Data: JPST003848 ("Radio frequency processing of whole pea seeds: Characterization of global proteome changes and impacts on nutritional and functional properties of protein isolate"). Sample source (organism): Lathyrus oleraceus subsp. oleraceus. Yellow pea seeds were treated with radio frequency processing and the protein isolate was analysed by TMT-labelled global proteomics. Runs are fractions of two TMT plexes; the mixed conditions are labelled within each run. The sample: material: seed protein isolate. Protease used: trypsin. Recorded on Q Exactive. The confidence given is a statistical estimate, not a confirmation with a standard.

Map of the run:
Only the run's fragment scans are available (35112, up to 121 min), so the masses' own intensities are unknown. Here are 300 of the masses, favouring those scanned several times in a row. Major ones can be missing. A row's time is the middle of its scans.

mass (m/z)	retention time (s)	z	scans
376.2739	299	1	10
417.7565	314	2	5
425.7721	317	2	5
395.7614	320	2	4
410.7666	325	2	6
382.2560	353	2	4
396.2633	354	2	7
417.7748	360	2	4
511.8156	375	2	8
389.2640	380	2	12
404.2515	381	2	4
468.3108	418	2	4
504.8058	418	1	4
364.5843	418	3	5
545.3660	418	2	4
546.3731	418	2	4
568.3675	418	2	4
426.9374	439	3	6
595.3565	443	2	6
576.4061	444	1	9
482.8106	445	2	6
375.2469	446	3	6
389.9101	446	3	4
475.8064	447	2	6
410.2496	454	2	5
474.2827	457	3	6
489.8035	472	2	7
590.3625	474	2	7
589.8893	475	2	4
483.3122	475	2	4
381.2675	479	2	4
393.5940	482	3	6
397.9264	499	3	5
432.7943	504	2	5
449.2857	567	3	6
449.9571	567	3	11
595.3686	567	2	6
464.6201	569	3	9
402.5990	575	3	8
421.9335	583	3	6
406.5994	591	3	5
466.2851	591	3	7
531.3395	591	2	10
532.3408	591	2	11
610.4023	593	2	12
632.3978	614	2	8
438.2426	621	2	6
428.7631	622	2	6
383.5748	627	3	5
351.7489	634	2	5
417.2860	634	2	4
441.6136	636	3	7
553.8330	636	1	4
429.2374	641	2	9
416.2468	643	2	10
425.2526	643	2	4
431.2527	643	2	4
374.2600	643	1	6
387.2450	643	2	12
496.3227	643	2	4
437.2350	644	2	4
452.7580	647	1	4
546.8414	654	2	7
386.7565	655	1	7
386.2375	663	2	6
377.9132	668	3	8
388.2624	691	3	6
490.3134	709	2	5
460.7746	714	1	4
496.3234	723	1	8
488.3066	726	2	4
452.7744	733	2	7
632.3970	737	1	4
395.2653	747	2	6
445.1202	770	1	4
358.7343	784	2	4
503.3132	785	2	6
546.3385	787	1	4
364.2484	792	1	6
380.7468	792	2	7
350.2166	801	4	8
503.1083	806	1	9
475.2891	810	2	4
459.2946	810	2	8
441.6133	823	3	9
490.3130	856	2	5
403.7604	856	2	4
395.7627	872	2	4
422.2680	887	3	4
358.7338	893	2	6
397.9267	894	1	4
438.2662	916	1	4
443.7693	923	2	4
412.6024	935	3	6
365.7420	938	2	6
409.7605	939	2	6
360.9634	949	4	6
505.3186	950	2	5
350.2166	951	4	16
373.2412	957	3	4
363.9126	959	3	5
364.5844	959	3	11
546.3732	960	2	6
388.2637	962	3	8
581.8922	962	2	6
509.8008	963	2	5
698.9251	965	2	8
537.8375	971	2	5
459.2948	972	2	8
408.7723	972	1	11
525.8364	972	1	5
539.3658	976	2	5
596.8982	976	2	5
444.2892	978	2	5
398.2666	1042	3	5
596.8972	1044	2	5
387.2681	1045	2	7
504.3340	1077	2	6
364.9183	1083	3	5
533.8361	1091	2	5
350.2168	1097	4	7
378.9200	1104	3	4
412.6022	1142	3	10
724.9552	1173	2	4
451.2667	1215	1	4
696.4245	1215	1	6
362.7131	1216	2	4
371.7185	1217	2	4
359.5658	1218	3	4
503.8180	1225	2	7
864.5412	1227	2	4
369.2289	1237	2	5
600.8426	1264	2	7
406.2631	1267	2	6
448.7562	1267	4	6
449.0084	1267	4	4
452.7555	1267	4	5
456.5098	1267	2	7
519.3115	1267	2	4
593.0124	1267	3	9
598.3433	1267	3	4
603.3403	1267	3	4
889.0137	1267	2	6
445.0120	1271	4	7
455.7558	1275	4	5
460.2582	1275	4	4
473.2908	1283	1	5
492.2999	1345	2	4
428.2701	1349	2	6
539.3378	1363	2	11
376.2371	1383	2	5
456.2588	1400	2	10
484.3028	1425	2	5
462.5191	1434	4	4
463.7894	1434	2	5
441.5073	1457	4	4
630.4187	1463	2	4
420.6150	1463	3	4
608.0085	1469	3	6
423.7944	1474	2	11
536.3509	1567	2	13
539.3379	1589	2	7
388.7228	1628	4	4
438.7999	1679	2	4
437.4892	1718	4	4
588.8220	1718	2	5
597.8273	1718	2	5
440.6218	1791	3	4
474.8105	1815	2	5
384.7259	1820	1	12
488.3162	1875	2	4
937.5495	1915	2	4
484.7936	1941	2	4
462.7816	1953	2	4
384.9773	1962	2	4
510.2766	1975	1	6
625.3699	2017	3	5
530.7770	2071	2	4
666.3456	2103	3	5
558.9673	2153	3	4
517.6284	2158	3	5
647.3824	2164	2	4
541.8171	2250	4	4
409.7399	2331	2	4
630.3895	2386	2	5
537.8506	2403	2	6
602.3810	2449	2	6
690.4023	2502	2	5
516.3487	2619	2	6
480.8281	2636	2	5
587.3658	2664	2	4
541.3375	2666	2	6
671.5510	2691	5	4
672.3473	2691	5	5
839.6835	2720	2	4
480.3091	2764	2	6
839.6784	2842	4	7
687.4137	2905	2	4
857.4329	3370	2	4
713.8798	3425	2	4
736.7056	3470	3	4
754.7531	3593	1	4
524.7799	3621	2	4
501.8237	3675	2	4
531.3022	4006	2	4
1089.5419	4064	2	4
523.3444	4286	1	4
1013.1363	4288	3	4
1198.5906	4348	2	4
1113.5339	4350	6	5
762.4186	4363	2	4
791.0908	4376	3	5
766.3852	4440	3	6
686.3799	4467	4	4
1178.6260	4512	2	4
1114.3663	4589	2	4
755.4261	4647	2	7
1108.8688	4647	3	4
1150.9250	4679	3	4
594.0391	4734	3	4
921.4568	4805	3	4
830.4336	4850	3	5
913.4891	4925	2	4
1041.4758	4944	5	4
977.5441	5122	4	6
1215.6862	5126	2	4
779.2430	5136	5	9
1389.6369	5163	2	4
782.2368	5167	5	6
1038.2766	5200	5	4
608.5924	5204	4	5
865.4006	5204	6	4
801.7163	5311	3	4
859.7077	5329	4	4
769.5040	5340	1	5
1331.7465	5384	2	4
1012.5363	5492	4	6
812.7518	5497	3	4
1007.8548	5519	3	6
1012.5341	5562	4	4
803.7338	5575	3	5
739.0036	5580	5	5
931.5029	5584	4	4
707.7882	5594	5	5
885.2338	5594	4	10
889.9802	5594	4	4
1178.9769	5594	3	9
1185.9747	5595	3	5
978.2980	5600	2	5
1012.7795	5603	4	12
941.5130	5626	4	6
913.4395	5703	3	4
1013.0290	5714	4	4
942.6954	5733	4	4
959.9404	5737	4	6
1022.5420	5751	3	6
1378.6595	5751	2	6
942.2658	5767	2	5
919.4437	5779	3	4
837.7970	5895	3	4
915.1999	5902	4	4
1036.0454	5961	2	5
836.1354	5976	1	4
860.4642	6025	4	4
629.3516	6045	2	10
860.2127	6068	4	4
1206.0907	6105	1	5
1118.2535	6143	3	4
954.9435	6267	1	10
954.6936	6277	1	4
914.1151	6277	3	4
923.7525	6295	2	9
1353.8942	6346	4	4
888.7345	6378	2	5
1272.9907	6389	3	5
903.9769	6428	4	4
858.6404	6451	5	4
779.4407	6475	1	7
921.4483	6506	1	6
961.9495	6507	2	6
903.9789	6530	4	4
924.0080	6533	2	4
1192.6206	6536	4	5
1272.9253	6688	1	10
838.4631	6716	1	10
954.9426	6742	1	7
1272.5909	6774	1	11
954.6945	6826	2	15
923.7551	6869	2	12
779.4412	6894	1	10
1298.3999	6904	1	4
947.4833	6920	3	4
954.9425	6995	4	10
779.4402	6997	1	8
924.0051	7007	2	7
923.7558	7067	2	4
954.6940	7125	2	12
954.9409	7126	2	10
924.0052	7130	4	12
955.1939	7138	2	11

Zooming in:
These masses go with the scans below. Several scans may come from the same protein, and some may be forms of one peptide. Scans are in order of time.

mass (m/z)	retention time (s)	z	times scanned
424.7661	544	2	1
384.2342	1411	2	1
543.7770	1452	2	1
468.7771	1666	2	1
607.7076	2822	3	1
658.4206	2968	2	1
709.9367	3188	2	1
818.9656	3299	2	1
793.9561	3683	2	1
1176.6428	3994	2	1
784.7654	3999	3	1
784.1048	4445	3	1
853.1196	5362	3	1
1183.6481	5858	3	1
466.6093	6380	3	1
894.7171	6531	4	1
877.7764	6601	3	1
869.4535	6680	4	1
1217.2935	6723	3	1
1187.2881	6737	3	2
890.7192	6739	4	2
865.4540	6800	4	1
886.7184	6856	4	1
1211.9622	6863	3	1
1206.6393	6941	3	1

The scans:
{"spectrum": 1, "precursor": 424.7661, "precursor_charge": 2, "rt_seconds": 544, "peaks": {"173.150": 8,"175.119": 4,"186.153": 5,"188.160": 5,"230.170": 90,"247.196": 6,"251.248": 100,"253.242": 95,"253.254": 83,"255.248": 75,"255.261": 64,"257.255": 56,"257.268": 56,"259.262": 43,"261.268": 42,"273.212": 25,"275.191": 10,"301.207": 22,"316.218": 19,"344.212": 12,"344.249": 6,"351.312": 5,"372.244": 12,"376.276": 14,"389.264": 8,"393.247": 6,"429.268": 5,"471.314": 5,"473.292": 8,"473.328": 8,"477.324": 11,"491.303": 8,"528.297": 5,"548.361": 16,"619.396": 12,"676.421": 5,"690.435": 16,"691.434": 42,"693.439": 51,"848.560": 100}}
Peak assignments: no ion series assigned
Call: unassigned

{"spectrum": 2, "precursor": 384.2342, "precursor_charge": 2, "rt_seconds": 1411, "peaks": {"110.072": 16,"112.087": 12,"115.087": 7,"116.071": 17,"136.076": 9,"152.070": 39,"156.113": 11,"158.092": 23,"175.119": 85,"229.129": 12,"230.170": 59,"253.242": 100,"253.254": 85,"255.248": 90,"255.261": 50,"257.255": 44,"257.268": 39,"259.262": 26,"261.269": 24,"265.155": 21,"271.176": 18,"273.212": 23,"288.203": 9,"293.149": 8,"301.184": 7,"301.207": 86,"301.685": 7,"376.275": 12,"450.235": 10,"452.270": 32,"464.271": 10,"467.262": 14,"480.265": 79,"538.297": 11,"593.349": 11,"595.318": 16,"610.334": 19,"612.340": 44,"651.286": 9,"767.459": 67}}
Peak assignments: no ion series assigned
Call: no reliable match

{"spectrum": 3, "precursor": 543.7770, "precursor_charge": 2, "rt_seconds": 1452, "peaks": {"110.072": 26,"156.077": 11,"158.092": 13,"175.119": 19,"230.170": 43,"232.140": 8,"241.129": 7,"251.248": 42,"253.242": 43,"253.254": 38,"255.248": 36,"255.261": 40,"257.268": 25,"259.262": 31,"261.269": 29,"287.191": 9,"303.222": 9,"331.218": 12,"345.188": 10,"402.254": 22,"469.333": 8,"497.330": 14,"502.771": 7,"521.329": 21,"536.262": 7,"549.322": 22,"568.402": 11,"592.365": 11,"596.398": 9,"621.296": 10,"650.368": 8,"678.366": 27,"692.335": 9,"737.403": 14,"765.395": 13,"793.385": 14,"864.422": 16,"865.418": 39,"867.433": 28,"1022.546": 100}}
Peak assignments: y1-NH3 = 158.092 | y1 = 175.119 | cleaved tag = 230.170 | a1 = 303.222 | b1 = 331.218 | y3-CH4SO = 345.188 | b2 = 402.254 | a3 = 521.329 | b3 = 549.322 | y5-CH4SO = 621.296 | a4 = 650.368 | b4 = 678.366 | y6-CH4SO = 692.335 | a5 = 737.403 | b5 = 765.395
Call: [+229.1629]-TAFESM[+15.9949]R (confidence 0.99)

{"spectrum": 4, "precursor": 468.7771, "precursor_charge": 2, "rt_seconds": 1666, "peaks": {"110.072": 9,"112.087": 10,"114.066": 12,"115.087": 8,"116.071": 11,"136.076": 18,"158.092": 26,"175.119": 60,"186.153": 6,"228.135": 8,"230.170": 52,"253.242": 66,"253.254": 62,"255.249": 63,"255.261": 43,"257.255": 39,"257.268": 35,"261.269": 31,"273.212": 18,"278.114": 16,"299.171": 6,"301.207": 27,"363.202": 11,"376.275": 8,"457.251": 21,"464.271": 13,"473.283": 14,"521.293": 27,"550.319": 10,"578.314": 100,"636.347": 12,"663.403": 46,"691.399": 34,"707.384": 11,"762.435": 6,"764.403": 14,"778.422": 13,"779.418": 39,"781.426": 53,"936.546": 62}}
Peak assignments: immonium R-NH3 = 112.087 | immonium Y = 136.076 | y1-NH3 = 158.092 | y1 = 175.119 | GGL internal = 228.135 | cleaved tag = 230.170 | a1 = 273.212 | YGG internal = 278.114 | GGLA internal = 299.171 | b1 = 301.207 | b2 = 464.271 | y5 = 473.283 | b3 = 521.293 | a4 = 550.319 | b4 = 578.314 | y6 = 636.347 | a5 = 663.403 | b5 = 691.399 | b6 = 762.435 | p = 936.546
Call: [+229.1629]-AYGGLAR (confidence 0.99)

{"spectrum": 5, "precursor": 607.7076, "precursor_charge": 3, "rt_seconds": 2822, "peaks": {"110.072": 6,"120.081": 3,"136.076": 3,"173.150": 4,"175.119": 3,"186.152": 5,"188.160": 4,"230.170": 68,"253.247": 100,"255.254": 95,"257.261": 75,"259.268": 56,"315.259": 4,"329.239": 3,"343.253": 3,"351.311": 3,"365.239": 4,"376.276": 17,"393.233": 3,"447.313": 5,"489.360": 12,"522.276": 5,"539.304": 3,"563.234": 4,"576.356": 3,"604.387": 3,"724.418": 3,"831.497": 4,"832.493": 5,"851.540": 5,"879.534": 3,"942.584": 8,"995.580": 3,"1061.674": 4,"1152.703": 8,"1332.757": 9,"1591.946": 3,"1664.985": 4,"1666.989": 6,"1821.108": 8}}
Peak assignments: immonium Y = 136.076 | cleaved tag = 230.170 | a1 = 365.239 | y1 = 376.276 | b1 = 393.233 | y2 = 489.360 | b2 = 522.276 | y3 = 604.387 | a3 = 851.540 | b3 = 879.534 | y6 = 942.584 | b7 = 1332.757 | p = 1821.108
Call: [+229.1629]-YEK[+229.1629]PLQDLK[+229.1629] (confidence 0.90)

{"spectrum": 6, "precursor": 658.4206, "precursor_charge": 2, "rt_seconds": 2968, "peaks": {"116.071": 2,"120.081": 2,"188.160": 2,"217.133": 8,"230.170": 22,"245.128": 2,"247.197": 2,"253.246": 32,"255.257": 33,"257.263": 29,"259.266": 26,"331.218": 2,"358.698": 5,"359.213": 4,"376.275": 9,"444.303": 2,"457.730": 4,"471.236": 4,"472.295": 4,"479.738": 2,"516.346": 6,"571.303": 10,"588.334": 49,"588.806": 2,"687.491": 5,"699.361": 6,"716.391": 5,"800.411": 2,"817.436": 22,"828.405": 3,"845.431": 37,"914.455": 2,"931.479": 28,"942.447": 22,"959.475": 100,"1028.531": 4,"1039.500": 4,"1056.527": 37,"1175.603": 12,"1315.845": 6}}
Peak assignments: no ion series assigned
Call: no reliable match

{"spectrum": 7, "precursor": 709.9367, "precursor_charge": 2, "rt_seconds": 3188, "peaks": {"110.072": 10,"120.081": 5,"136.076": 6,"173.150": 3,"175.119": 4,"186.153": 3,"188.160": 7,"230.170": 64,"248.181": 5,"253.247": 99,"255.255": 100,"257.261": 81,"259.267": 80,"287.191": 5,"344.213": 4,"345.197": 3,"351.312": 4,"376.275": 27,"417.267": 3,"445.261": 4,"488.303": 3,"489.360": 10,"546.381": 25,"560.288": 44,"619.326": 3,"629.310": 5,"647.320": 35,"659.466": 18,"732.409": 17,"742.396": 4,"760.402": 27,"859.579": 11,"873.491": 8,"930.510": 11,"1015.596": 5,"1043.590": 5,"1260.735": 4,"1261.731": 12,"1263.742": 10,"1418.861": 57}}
Peak assignments: cleaved tag = 230.170 | b1 = 287.191 | b2 = 344.213 | y1 = 376.275 | a3 = 417.267 | b3 = 445.261 | y2 = 489.360 | y3 = 546.381 | b4 = 560.288 | a5 = 619.326 | b5-H2O = 629.310 | b5 = 647.320 | y4 = 659.466 | a6 = 732.409 | b6-H2O = 742.396 | b6 = 760.402 | y6 = 859.579 | b7 = 873.491 | b8 = 930.510 | a9 = 1015.596 | b9 = 1043.590 | p = 1418.861
Call: [+229.1629]-GGTDSIIGLK[+229.1629] (confidence 0.99)

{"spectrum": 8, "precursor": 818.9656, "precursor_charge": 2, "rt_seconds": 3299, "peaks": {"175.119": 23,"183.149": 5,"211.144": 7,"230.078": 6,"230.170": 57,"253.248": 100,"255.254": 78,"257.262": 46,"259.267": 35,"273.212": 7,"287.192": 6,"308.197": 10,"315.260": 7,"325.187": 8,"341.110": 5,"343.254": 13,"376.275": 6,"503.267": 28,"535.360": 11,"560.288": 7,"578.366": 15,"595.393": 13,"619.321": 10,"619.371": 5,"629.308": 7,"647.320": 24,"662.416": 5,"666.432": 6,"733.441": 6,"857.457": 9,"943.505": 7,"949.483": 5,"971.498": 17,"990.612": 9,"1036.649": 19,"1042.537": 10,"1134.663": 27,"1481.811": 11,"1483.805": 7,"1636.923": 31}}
Peak assignments: y1 = 175.119 | cleaved tag = 230.170 | b1 = 287.192 | PPL internal = 308.197 | PLN internal = 325.187 | b3 = 503.267 | b4 = 560.288 | y5-NH3 = 578.366 | y5 = 595.393 | a5 = 619.321 | b5-H2O = 629.308 | b5 = 647.320 | y6 = 666.432 | b7 = 857.457 | a8 = 943.505 | b8 = 971.498 | y9 = 990.612 | b9 = 1042.537 | y11 = 1134.663 | p = 1636.923
Call: [+229.1629]-GTDGSPLNAPPLIR (confidence 0.99)

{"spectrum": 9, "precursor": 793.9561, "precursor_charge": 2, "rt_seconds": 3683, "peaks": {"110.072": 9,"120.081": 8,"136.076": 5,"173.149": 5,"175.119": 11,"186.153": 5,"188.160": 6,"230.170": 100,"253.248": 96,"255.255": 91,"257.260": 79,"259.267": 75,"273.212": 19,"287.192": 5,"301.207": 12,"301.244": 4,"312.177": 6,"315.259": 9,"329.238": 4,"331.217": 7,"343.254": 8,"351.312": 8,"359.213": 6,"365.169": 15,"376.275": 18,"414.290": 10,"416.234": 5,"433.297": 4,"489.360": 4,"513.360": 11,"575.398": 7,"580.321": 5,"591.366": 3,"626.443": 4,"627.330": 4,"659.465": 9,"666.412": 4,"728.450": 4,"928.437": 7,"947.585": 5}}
Peak assignments: cleaved tag = 230.170 | a1 = 331.217 | b1 = 359.213 | y1 = 376.275 | b2 = 416.234 | y2 = 489.360 | b4 = 627.330 | y4 = 659.465 | b6 = 928.437
Call: [+229.1629]-EGPNWDGLLK[+229.1629] (confidence 0.90)

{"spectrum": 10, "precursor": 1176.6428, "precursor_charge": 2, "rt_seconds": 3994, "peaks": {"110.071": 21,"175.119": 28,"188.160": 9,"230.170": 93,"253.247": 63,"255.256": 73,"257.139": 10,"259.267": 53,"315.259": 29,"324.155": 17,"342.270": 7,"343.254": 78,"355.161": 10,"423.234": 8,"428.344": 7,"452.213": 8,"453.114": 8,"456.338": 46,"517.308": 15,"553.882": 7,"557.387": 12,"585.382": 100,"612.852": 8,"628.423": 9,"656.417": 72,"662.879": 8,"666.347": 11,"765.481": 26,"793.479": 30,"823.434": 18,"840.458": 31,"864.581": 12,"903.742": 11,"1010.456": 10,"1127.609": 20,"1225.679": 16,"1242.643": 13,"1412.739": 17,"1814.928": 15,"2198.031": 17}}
Peak assignments: immonium H = 110.071 | y1 = 175.119 | cleaved tag = 230.170 | a1 = 315.259 | PPE internal = 324.155 | b1 = 343.254 | PEQ internal = 355.161 | a2 = 428.344 | PPEQ internal = 452.213 | b2 = 456.338 | y4 = 517.308 | a3 = 557.387 | b3 = 585.382 | a4 = 628.423 | b4 = 656.417 | b10(2+) = 662.879 | PPEQLT internal = 666.347 | a5 = 765.481 | b5 = 793.479 | y7-NH3 = 823.434 | y7 = 840.458 | y10 = 1127.609 | b9 = 1225.679 | y11 = 1242.643 | y13 = 1412.739
Call: [+229.1629]-LIEAHFGIDVSTPPEQLTR (confidence 0.99)

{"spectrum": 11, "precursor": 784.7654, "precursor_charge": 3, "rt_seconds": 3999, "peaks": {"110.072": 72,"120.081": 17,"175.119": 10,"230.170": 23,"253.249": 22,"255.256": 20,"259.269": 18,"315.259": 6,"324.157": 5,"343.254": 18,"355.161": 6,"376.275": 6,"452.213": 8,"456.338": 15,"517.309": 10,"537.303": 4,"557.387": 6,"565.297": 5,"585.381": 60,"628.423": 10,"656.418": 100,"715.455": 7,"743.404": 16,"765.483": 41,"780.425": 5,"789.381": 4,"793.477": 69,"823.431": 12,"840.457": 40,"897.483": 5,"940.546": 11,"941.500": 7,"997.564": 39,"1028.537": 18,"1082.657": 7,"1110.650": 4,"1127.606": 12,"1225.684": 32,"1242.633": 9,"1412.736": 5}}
Same neutral mass as scan 10, at another charge and at about the same time. Recurring here: that scan's b5, b9, y1, y4, y7, y10, y11 and y13.
Peak assignments: immonium H = 110.072 | immonium F = 120.081 | y1 = 175.119 | cleaved tag = 230.170 | a1 = 315.259 | PPE internal = 324.157 | b1 = 343.254 | PEQ internal = 355.161 | PPEQ internal = 452.213 | b2 = 456.338 | y4 = 517.309 | a3 = 557.387 | PPEQL internal = 565.297 | b3 = 585.381 | a4 = 628.423 | b4 = 656.418 | y6 = 743.404 | a5 = 765.483 | b5 = 793.477 | y7-NH3 = 823.431 | y7 = 840.457 | b6 = 940.546 | y8 = 941.500 | b7 = 997.564 | y9 = 1028.537 | a8 = 1082.657 | b8 = 1110.650 | y10 = 1127.606 | b9 = 1225.684 | y11 = 1242.633 | y13 = 1412.736
Call: [+229.1629]-LIEAHFGIDVSTPPEQLTR (confidence 0.99)

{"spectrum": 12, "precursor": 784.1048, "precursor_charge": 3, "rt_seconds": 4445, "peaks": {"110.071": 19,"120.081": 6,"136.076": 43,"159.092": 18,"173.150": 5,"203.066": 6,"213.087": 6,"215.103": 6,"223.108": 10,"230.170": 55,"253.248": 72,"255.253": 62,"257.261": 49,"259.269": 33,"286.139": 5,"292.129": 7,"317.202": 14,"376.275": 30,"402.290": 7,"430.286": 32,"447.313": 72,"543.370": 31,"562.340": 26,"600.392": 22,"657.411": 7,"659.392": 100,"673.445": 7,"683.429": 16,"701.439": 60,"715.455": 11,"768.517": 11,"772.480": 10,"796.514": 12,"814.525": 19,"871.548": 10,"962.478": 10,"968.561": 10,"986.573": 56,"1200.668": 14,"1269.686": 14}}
Peak assignments: immonium Y = 136.076 | DS internal = 203.066 | PD internal = 213.087 | DV internal = 215.103 | cleaved tag = 230.170 | IGD internal = 286.139 | YQ internal = 292.129 | b1 = 317.202 | y1 = 376.275 | a2 = 402.290 | b2 = 430.286 | y2 = 447.313 | b3 = 543.370 | y3 = 562.340 | b4 = 600.392 | y4 = 659.392 | a5 = 673.445 | b5-H2O = 683.429 | b5 = 701.439 | y5 = 772.480 | b6-H2O = 796.514 | b6 = 814.525 | b7 = 871.548 | b8-H2O = 968.561 | b8 = 986.573 | b10 = 1200.668 | b11-H2O = 1269.686
Call: [+229.1629]-SIIGTIGDVDSYQLPDAK[+229.1629] (confidence 0.99)

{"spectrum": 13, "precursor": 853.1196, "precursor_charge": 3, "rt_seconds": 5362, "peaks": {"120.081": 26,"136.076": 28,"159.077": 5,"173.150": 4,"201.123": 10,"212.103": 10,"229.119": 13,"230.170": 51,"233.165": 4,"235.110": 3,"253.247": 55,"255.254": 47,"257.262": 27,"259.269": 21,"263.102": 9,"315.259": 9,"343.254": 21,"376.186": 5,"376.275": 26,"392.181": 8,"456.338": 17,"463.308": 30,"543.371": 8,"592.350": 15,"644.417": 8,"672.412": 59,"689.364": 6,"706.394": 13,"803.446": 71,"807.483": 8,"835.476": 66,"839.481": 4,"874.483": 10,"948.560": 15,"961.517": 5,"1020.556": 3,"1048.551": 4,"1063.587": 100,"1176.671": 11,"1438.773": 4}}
Peak assignments: immonium F = 120.081 | immonium Y = 136.076 | AS internal = 159.077 | LS internal = 201.123 | PN internal = 212.103 | LD internal = 229.119 | cleaved tag = 230.170 | FD-CO internal = 235.110 | FD internal = 263.102 | a1 = 315.259 | b1 = 343.254 | DLF internal = 376.186 | y1 = 376.275 | YLD internal = 392.181 | b2 = 456.338 | y2 = 463.308 | b3 = 543.371 | y3 = 592.350 | a4 = 644.417 | b4 = 672.412 | y4-NH3 = 689.364 | y4 = 706.394 | y5 = 803.446 | a5 = 807.483 | b5 = 835.476 | y6 = 874.483 | b6 = 948.560 | y7 = 961.517 | y8 = 1048.551 | b7 = 1063.587 | b8 = 1176.671 | b10 = 1438.773
Call: [+229.1629]-ILSEYLDLFDASSAPNESK[+229.1629] (confidence 0.99)

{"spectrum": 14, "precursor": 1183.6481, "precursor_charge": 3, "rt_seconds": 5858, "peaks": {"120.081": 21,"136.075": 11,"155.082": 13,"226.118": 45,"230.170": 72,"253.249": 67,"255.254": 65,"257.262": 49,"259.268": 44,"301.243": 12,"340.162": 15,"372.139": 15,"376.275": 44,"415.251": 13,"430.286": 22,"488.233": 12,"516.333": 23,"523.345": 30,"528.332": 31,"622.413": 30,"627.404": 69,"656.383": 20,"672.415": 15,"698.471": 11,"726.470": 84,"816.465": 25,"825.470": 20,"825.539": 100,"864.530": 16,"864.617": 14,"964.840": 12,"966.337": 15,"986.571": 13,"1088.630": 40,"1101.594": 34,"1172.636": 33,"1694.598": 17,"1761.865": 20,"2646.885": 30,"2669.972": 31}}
Peak assignments: immonium F = 120.081 | cleaved tag = 230.170 | y1 = 376.275 | b2 = 430.286 | y3-CH4SO = 516.333 | b4 = 672.415 | b6 = 816.465 | b8 = 986.571 | y8-CH4SO = 1088.630 | b9 = 1101.594 | b10 = 1172.636
Call: [+229.1629]-SLLESGLGDAIVGGGLEDELLQPQFSIGM[+15.9949]K[+229.1629] isolated at M+1 (confidence 0.55); [+229.1629]-SLLESGLGDAIVGGGLEDELLQP[+15.9949]QFSIGMK[+229.1629] isolated at M+1 (confidence 0.05)

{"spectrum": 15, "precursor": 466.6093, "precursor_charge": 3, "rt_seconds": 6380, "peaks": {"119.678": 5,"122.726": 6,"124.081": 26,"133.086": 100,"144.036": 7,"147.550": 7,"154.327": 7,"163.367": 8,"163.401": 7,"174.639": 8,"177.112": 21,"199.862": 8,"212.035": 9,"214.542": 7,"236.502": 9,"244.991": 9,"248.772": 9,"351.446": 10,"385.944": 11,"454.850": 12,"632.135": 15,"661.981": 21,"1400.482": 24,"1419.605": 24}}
Peak assignments: no ion series assigned
Call: no reliable match

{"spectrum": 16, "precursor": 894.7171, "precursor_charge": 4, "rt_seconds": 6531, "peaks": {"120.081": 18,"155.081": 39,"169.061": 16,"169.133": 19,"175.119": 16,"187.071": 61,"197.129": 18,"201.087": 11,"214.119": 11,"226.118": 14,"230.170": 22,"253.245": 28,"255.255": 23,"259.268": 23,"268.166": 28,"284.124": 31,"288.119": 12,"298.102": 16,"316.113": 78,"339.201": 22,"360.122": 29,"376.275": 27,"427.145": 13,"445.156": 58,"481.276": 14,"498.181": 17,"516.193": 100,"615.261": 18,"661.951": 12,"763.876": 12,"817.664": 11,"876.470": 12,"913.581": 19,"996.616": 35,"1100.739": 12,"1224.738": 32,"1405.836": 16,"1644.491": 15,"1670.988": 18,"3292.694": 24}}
Peak assignments: PG internal = 155.081 | b2-H2O = 169.061 | PV-CO internal = 169.133 | y1 = 175.119 | b2 = 187.071 | PV internal = 197.129 | EA internal = 201.087 | AAA internal = 214.119 | APG internal = 226.118 | PVA internal = 268.166 | PGE internal = 284.124 | a3 = 288.119 | b3-H2O = 298.102 | b3 = 316.113 | PVAA internal = 339.201 | PM[+15.9949]D internal = 360.122 | b4-H2O = 427.145 | b4 = 445.156 | PVAAAA internal = 481.276 | b5-H2O = 498.181 | b5 = 516.193 | b6 = 615.261 | y8 = 913.581 | y9-CH4SO = 996.616 | y11-CH4SO = 1224.738
Call: [+42.0106]-SGEEAVVVAEPVAAAAPGIPGEPM[+15.9949]DIM[+15.9949]TALQLVLR (confidence 0.60)

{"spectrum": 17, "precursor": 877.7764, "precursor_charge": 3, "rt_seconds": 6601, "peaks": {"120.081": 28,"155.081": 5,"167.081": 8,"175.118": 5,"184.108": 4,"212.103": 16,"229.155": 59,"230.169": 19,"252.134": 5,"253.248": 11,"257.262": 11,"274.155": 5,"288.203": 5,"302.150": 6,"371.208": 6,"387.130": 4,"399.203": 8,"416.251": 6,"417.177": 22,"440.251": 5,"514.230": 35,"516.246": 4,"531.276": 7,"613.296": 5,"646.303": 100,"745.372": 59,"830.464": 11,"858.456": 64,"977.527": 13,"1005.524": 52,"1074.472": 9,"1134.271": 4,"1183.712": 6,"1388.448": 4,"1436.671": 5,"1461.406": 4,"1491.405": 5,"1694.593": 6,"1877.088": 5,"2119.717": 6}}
Peak assignments: immonium F = 120.081 | PG internal = 155.081 | PN-CO internal = 184.108 | PN internal = 212.103 | y2 = 229.155 | cleaved tag = 230.169 | PPG internal = 252.134 | PGF internal = 302.150 | PPGF internal = 399.203 | b1 = 416.251 | PGFD internal = 417.177 | y4 = 440.251 | PPGFD internal = 514.230 | PGFDV internal = 516.246 | b2 = 531.276 | PPGFDV internal = 613.296 | b3 = 646.303 | b4 = 745.372 | a5 = 830.464 | b5 = 858.456 | a6 = 977.527 | b6 = 1005.524
Call: [+229.1629]-WDDVIFIPPGFDVSSATDPNPL (confidence 0.90)

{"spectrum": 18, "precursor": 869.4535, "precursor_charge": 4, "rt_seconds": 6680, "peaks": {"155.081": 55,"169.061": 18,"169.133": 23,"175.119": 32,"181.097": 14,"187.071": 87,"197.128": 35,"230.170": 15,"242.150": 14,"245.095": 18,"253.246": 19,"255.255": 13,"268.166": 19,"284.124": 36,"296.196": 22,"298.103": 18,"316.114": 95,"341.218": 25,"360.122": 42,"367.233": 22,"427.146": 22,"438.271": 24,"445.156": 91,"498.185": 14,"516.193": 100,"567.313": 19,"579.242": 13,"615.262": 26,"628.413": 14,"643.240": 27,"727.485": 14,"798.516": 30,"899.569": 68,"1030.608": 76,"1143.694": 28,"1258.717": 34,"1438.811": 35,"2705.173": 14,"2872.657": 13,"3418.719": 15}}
Peak assignments: PG internal = 155.081 | b2-H2O = 169.061 | PV-CO internal = 169.133 | y1 = 175.119 | b2 = 187.071 | PV internal = 197.128 | QL internal = 242.150 | PM[+15.9949] internal = 245.095 | PGI internal = 268.166 | PGE internal = 284.124 | PVV internal = 296.196 | b3-H2O = 298.103 | b3 = 316.114 | VQL internal = 341.218 | PM[+15.9949]D internal = 360.122 | PVVA internal = 367.233 | b4-H2O = 427.146 | PVVAA internal = 438.271 | b4 = 445.156 | b5-H2O = 498.185 | b5 = 516.193 | b6 = 615.262 | y5 = 628.413 | PGEPM[+15.9949]D internal = 643.240 | y6 = 727.485 | y7 = 798.516 | y8 = 899.569 | y9 = 1030.608 | y10 = 1143.694 | y11 = 1258.717 | y13-CH4SO = 1438.811
Call: [+42.0106]-SGEEAVVAAEPVVAAPGIPGEPM[+15.9949]DIMTAVQLVLR (confidence 0.90)

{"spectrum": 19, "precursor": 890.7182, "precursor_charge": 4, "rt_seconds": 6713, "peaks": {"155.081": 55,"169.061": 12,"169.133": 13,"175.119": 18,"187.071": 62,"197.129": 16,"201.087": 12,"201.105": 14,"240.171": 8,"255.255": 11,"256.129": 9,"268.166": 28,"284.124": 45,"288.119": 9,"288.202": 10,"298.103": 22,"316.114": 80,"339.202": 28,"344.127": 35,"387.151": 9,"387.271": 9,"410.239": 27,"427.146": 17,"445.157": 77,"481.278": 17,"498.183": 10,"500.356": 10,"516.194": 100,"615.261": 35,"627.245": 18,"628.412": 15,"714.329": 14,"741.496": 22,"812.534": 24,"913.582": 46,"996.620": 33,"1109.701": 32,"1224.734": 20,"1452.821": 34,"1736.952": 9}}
Peak assignments: PG internal = 155.081 | b2-H2O = 169.061 | PV-CO internal = 169.133 | y1 = 175.119 | b2 = 187.071 | PV internal = 197.129 | EA internal = 201.087 | PVA internal = 268.166 | PGE internal = 284.124 | a3 = 288.119 | y2 = 288.202 | b3-H2O = 298.103 | b3 = 316.114 | PVAA internal = 339.202 | PMD internal = 344.127 | GEEA internal = 387.151 | y3 = 387.271 | PVAAA internal = 410.239 | b4-H2O = 427.146 | b4 = 445.157 | PVAAAA internal = 481.278 | b5-H2O = 498.183 | y4 = 500.356 | b5 = 516.194 | b6 = 615.261 | PGEPMD internal = 627.245 | y5 = 628.412 | b7 = 714.329 | y6 = 741.496 | y7 = 812.534 | y8 = 913.582 | y9-CH4SO = 996.620 | y10-CH4SO = 1109.701 | y11-CH4SO = 1224.734 | y13-CH4SO = 1452.821
Call: [+42.0106]-SGEEAVVVAEPVAAAAPGIPGEPMDIM[+15.9949]TALQLVLR (confidence 0.50); [+42.0106]-SGEEAVVVAEPVAAAAPGIPGEPM[+15.9949]DIMTALQLVLR (confidence 0.35)

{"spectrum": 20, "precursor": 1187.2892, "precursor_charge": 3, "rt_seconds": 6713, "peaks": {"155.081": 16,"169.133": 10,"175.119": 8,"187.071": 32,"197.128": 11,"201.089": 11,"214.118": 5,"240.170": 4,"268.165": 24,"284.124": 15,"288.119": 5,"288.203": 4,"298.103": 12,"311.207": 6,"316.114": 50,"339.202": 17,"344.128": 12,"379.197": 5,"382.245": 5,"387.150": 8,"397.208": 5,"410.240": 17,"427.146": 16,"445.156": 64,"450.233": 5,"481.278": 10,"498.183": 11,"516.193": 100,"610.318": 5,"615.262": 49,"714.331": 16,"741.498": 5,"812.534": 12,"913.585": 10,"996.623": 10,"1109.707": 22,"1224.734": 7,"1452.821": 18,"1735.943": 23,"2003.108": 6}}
Peak assignments: PG internal = 155.081 | PV-CO internal = 169.133 | y1 = 175.119 | b2 = 187.071 | PV internal = 197.128 | EA internal = 201.089 | AAA internal = 214.118 | PVA internal = 268.165 | PGE internal = 284.124 | a3 = 288.119 | y2 = 288.203 | b3-H2O = 298.103 | b3 = 316.114 | PVAA internal = 339.202 | PMD internal = 344.128 | GEEA internal = 387.150 | VAEP internal = 397.208 | PVAAA internal = 410.240 | b4-H2O = 427.146 | b4 = 445.156 | PVAAAA internal = 481.278 | b5-H2O = 498.183 | b5 = 516.193 | b6 = 615.262 | b7 = 714.331 | y6 = 741.498 | y7 = 812.534 | y8 = 913.585 | y9-CH4SO = 996.623 | y10-CH4SO = 1109.707 | y11-CH4SO = 1224.734 | y13-CH4SO = 1452.821 | y16-CH4SO = 1735.943 | y19-CH4SO = 2003.108
Call: [+42.0106]-SGEEAVVVAEPVAAAAPGIPGEPMDIM[+15.9949]TALQLVLR (confidence 0.45); [+42.0106]-SGEEAVVVAEPVAAAAPGIPGEPM[+15.9949]DIMTALQLVLR (confidence 0.40)

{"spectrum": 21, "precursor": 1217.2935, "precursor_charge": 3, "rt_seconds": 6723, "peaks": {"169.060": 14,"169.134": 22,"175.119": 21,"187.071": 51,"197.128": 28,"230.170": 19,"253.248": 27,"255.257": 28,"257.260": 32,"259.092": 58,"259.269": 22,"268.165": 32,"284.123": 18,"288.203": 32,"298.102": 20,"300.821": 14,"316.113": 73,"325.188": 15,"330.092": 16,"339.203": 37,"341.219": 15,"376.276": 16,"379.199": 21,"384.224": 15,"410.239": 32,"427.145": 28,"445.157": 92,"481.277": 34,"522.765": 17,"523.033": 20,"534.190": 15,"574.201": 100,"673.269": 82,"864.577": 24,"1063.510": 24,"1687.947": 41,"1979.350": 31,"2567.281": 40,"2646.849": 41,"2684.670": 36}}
Peak assignments: b2-H2O = 169.060 | y1 = 175.119 | b2 = 187.071 | PVA internal = 268.165 | PGE internal = 284.123 | y2 = 288.203 | b3-H2O = 298.102 | b3 = 316.113 | PVAA internal = 339.203 | QLV internal = 341.219 | PVAAA internal = 410.239 | b4-H2O = 427.145 | b4 = 445.157 | PVAAAA internal = 481.277 | b5 = 574.201 | b6 = 673.269
Call: [+42.0106]-SGEEEVVAAVEPVAAAAVIPGEPM[+15.9949]DIM[+15.9949]TALQLVLR (confidence 0.60)

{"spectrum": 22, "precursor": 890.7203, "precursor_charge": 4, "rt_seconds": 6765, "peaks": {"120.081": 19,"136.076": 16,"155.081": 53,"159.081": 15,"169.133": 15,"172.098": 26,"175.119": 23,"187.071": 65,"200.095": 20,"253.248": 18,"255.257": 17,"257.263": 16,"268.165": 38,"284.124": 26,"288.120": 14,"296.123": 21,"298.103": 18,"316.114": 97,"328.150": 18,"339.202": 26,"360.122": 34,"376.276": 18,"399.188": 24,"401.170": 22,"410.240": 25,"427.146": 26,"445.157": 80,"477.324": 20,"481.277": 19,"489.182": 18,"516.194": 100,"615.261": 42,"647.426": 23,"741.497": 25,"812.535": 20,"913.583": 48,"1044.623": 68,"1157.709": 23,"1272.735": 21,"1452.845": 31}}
Peak assignments: PG internal = 155.081 | y1 = 175.119 | b2 = 187.071 | PVA internal = 268.165 | PGE internal = 284.124 | a3 = 288.120 | b3-H2O = 298.103 | b3 = 316.114 | PVAA internal = 339.202 | PM[+15.9949]D internal = 360.122 | PVAAA internal = 410.240 | b4-H2O = 427.146 | b4 = 445.157 | PVAAAA internal = 481.277 | b5 = 516.194 | b6 = 615.261 | y6 = 741.497 | y7 = 812.535 | y8 = 913.583 | y9 = 1044.623 | y10 = 1157.709 | y11 = 1272.735
Call: [+42.0106]-SGEEAVVVAEPVAAAAPGIPGEPM[+15.9949]DIMTALQLVLR (confidence 0.90)

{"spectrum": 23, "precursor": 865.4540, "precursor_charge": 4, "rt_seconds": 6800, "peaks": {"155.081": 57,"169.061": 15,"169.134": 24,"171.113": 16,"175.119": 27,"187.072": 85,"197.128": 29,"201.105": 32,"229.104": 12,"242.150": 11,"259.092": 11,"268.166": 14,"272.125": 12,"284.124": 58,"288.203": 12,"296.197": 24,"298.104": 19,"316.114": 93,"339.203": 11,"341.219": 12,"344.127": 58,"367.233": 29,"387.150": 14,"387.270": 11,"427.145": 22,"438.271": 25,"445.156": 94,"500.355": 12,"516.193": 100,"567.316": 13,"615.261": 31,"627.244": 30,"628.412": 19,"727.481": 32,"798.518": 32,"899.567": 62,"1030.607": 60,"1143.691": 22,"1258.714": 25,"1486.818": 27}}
Compared with scan 18, the neutral mass is about 16.00 Da lighter. Recurring here: that scan's y1, y5, y6, y7, y8, y9, y10 and y11.
Peak assignments: PG internal = 155.081 | b2-H2O = 169.061 | PV-CO internal = 169.134 | AV internal = 171.113 | y1 = 175.119 | b2 = 187.072 | PV internal = 197.128 | QL internal = 242.150 | EE internal = 259.092 | PGI internal = 268.166 | AAE internal = 272.125 | PGE internal = 284.124 | y2 = 288.203 | PVV internal = 296.197 | b3-H2O = 298.104 | b3 = 316.114 | VAAP internal = 339.203 | VQL internal = 341.219 | PMD internal = 344.127 | PVVA internal = 367.233 | GEEA internal = 387.150 | y3 = 387.270 | b4-H2O = 427.145 | PVVAA internal = 438.271 | b4 = 445.156 | y4 = 500.355 | b5 = 516.193 | b6 = 615.261 | PGEPMD internal = 627.244 | y5 = 628.412 | y6 = 727.481 | y7 = 798.518 | y8 = 899.567 | y9 = 1030.607 | y10 = 1143.691 | y11 = 1258.714 | y13 = 1486.818
Call: [+42.0106]-SGEEAVVAAEPVVAAPGIPGEPMDIMTAVQLVLR (confidence 0.99)

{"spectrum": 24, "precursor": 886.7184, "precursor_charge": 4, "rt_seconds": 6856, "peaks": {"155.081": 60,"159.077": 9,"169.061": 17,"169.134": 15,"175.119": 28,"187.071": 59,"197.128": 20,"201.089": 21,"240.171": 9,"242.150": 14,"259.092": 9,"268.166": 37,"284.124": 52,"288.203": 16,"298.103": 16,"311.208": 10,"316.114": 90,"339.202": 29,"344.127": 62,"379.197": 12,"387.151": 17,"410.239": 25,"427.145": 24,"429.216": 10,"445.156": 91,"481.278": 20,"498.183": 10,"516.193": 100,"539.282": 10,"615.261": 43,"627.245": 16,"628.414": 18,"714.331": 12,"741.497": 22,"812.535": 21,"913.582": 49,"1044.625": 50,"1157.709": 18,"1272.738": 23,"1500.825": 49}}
Relative to scan 22, the neutral mass is about 16.01 Da lighter. Recurring here: scan 22's b6, y1, y6, y7, y8, y9, y10 and y11.
Peak assignments: PG internal = 155.081 | a2 = 159.077 | b2-H2O = 169.061 | PV-CO internal = 169.134 | y1 = 175.119 | b2 = 187.071 | PV internal = 197.128 | LQ internal = 242.150 | EE internal = 259.092 | PVA internal = 268.166 | PGE internal = 284.124 | y2 = 288.203 | b3-H2O = 298.103 | b3 = 316.114 | PVAA internal = 339.202 | PMD internal = 344.127 | GEEA internal = 387.151 | PVAAA internal = 410.239 | b4-H2O = 427.145 | b4 = 445.156 | PVAAAA internal = 481.278 | b5-H2O = 498.183 | b5 = 516.193 | b6 = 615.261 | PGEPMD internal = 627.245 | y5 = 628.414 | b7 = 714.331 | y6 = 741.497 | y7 = 812.535 | y8 = 913.582 | y9 = 1044.625 | y10 = 1157.709 | y11 = 1272.738 | y13 = 1500.825
Call: [+42.0106]-SGEEAVVVAEPVAAAAPGIPGEPMDIMTALQLVLR (confidence 0.90)

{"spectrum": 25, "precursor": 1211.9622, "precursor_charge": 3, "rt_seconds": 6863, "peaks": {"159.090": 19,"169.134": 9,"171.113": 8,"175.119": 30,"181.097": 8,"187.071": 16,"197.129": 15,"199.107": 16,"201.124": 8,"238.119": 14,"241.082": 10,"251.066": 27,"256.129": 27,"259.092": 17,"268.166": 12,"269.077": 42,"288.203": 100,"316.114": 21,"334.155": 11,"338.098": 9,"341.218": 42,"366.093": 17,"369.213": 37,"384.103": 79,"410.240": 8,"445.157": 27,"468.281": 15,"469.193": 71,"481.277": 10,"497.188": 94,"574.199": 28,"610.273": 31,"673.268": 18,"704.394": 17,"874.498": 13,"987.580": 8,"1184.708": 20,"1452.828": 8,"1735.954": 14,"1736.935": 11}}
Peak assignments: y1 = 175.119 | b2 = 187.071 | PVA internal = 268.166 | y2 = 288.203 | b3 = 316.114 | QLV internal = 341.218 | PVAAA internal = 410.240 | b4 = 445.157 | PVAAAA internal = 481.277 | b5 = 574.199 | b6 = 673.268 | y13-CH4SO = 1452.828
Call: [+42.0106]-SGEEEVVAAVEPVAAAAVIPGEPMDIM[+15.9949]TALQLVLR (confidence 0.40); [+42.0106]-SGEEEVVAAVEPVAAAAVIPGEPM[+15.9949]DIMTALQLVLR (confidence 0.20)

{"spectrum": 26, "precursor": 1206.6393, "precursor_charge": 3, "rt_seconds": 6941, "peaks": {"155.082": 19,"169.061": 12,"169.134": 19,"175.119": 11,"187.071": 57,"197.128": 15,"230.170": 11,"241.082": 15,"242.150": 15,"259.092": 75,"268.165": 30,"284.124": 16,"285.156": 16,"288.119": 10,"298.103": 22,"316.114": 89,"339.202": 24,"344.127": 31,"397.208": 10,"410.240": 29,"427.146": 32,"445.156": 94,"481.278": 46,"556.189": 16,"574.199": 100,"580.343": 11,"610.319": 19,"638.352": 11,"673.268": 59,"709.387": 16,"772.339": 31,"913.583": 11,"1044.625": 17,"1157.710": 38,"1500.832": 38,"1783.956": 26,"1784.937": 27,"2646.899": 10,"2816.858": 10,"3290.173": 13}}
Peak assignments: PG internal = 155.082 | b2-H2O = 169.061 | PV-CO internal = 169.134 | y1 = 175.119 | b2 = 187.071 | PV internal = 197.128 | EE-H2O internal = 241.082 | LQ internal = 242.150 | EE internal = 259.092 | PVA internal = 268.165 | PGE internal = 284.124 | AAAA internal = 285.156 | a3 = 288.119 | b3-H2O = 298.103 | b3 = 316.114 | PVAA internal = 339.202 | PMD internal = 344.127 | AVEP internal = 397.208 | PVAAA internal = 410.240 | b4-H2O = 427.146 | b4 = 445.156 | PVAAAA internal = 481.278 | b5-H2O = 556.189 | b5 = 574.199 | b6 = 673.268 | b7 = 772.339 | y8 = 913.583 | y9 = 1044.625 | y10 = 1157.710 | y13 = 1500.832 | y16 = 1783.956
Call: [+42.0106]-SGEEEVVAAVEPVAAAAVIPGEPMDIMTALQLVLR (confidence 0.90)

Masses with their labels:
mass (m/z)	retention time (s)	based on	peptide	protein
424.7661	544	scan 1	not assigned	-
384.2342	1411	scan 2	not assigned	-
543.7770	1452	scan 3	[+229.1629]-TAFESM[+15.9949]R	EF-hand domain-containing protein (A0A9D4XIE0)
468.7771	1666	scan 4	[+229.1629]-AYGGLAR	40S ribosomal protein S12 (A0A9D4YIF1)
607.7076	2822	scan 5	[+229.1629]-YEK[+229.1629]PLQDLK[+229.1629]	Peptidase M16C associated domain-containing protein (A0A9D4XR61)
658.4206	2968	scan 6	not assigned	-
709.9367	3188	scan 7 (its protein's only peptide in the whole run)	[+229.1629]-GGTDSIIGLK[+229.1629]	a variant or close relative of PLAT domain-containing protein 2 (A0A9D4WQN5) (rests on one peptide)
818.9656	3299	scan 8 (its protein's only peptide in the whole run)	[+229.1629]-GTDGSPLNAPPLIR	isoamylase (A0A9D4WN97) (rests on one peptide)
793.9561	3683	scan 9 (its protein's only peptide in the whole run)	[+229.1629]-EGPNWDGLLK[+229.1629]	TOG domain-containing protein (A0A9D4VYD5) (rests on one peptide)
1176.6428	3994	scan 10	[+229.1629]-LIEAHFGIDVSTPPEQLTR	EF-hand domain-containing protein (A0A9D4XIE0)
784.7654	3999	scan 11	[+229.1629]-LIEAHFGIDVSTPPEQLTR	EF-hand domain-containing protein (A0A9D4XIE0)
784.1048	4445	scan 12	[+229.1629]-SIIGTIGDVDSYQLPDAK[+229.1629]	Peptidase M16C associated domain-containing protein (A0A9D4XR61)
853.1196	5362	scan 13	[+229.1629]-ILSEYLDLFDASSAPNESK[+229.1629]	Peptidase M16C associated domain-containing protein (A0A9D4XR61)
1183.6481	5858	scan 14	[+229.1629]-SLLESGLGDAIVGGGLEDELLQPQFSIGM[+15.9949]K[+229.1629] isolated at M+1 (uncertain)	Peptidase M16C associated domain-containing protein (A0A9D4XR61), if the peptide is right
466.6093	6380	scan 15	not assigned	-
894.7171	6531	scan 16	[+42.0106]-SGEEAVVVAEPVAAAAPGIPGEPM[+15.9949]DIM[+15.9949]TALQLVLR (uncertain)	a variant or close relative of 40S ribosomal protein S12 (A0A9D4YIF1), if the peptide is right
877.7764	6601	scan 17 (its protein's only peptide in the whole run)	[+229.1629]-WDDVIFIPPGFDVSSATDPNPL	Protein TIC 22-like, chloroplastic (A0A9D4VM10) (rests on one peptide)
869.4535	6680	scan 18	[+42.0106]-SGEEAVVAAEPVVAAPGIPGEPM[+15.9949]DIMTAVQLVLR	a variant or close relative of 40S ribosomal protein S12 (A0A9D4YIF1)
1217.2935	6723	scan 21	[+42.0106]-SGEEEVVAAVEPVAAAAVIPGEPM[+15.9949]DIM[+15.9949]TALQLVLR (uncertain)	40S ribosomal protein S12 (A0A9D4YIF1), if the peptide is right
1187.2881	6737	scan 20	[+42.0106]-SGEEAVVVAEPVAAAAPGIPGEPMDIM[+15.9949]TALQLVLR (site uncertain)	a variant or close relative of 40S ribosomal protein S12 (A0A9D4YIF1)
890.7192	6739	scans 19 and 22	[+42.0106]-SGEEAVVVAEPVAAAAPGIPGEPM[+15.9949]DIMTALQLVLR	a variant or close relative of 40S ribosomal protein S12 (A0A9D4YIF1)
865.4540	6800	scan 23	[+42.0106]-SGEEAVVAAEPVVAAPGIPGEPMDIMTAVQLVLR	a variant or close relative of 40S ribosomal protein S12 (A0A9D4YIF1)
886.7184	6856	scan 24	[+42.0106]-SGEEAVVVAEPVAAAAPGIPGEPMDIMTALQLVLR	a variant or close relative of 40S ribosomal protein S12 (A0A9D4YIF1)
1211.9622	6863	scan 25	[+42.0106]-SGEEEVVAAVEPVAAAAVIPGEPMDIM[+15.9949]TALQLVLR (only a guess)	40S ribosomal protein S12 (A0A9D4YIF1), if the peptide is right
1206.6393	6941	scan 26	[+42.0106]-SGEEEVVAAVEPVAAAAVIPGEPMDIMTALQLVLR	40S ribosomal protein S12 (A0A9D4YIF1)

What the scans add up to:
- Scans 3, 10 and 11: 2 peptides of EF-hand domain-containing protein (KIW84_044709, A0A9D4XIE0). These scans cover residues 47-72 of its 141 residues.
- Scans 4, 18, 19, 20, 22, 23, 24 and 26: 4 peptides of 40S ribosomal protein S12 (KIW84_025165, A0A9D4YIF1) or of its close relatives. Scans 16, 21 and 25 may belong here too.
- Scans 5, 12 and 13: 3 peptides of Peptidase M16C associated domain-containing protein (KIW84_046508, A0A9D4XR61). These scans cover residues 321-339, 511-519 and 974-991 of its 1065 residues. Scan 14 may belong here too.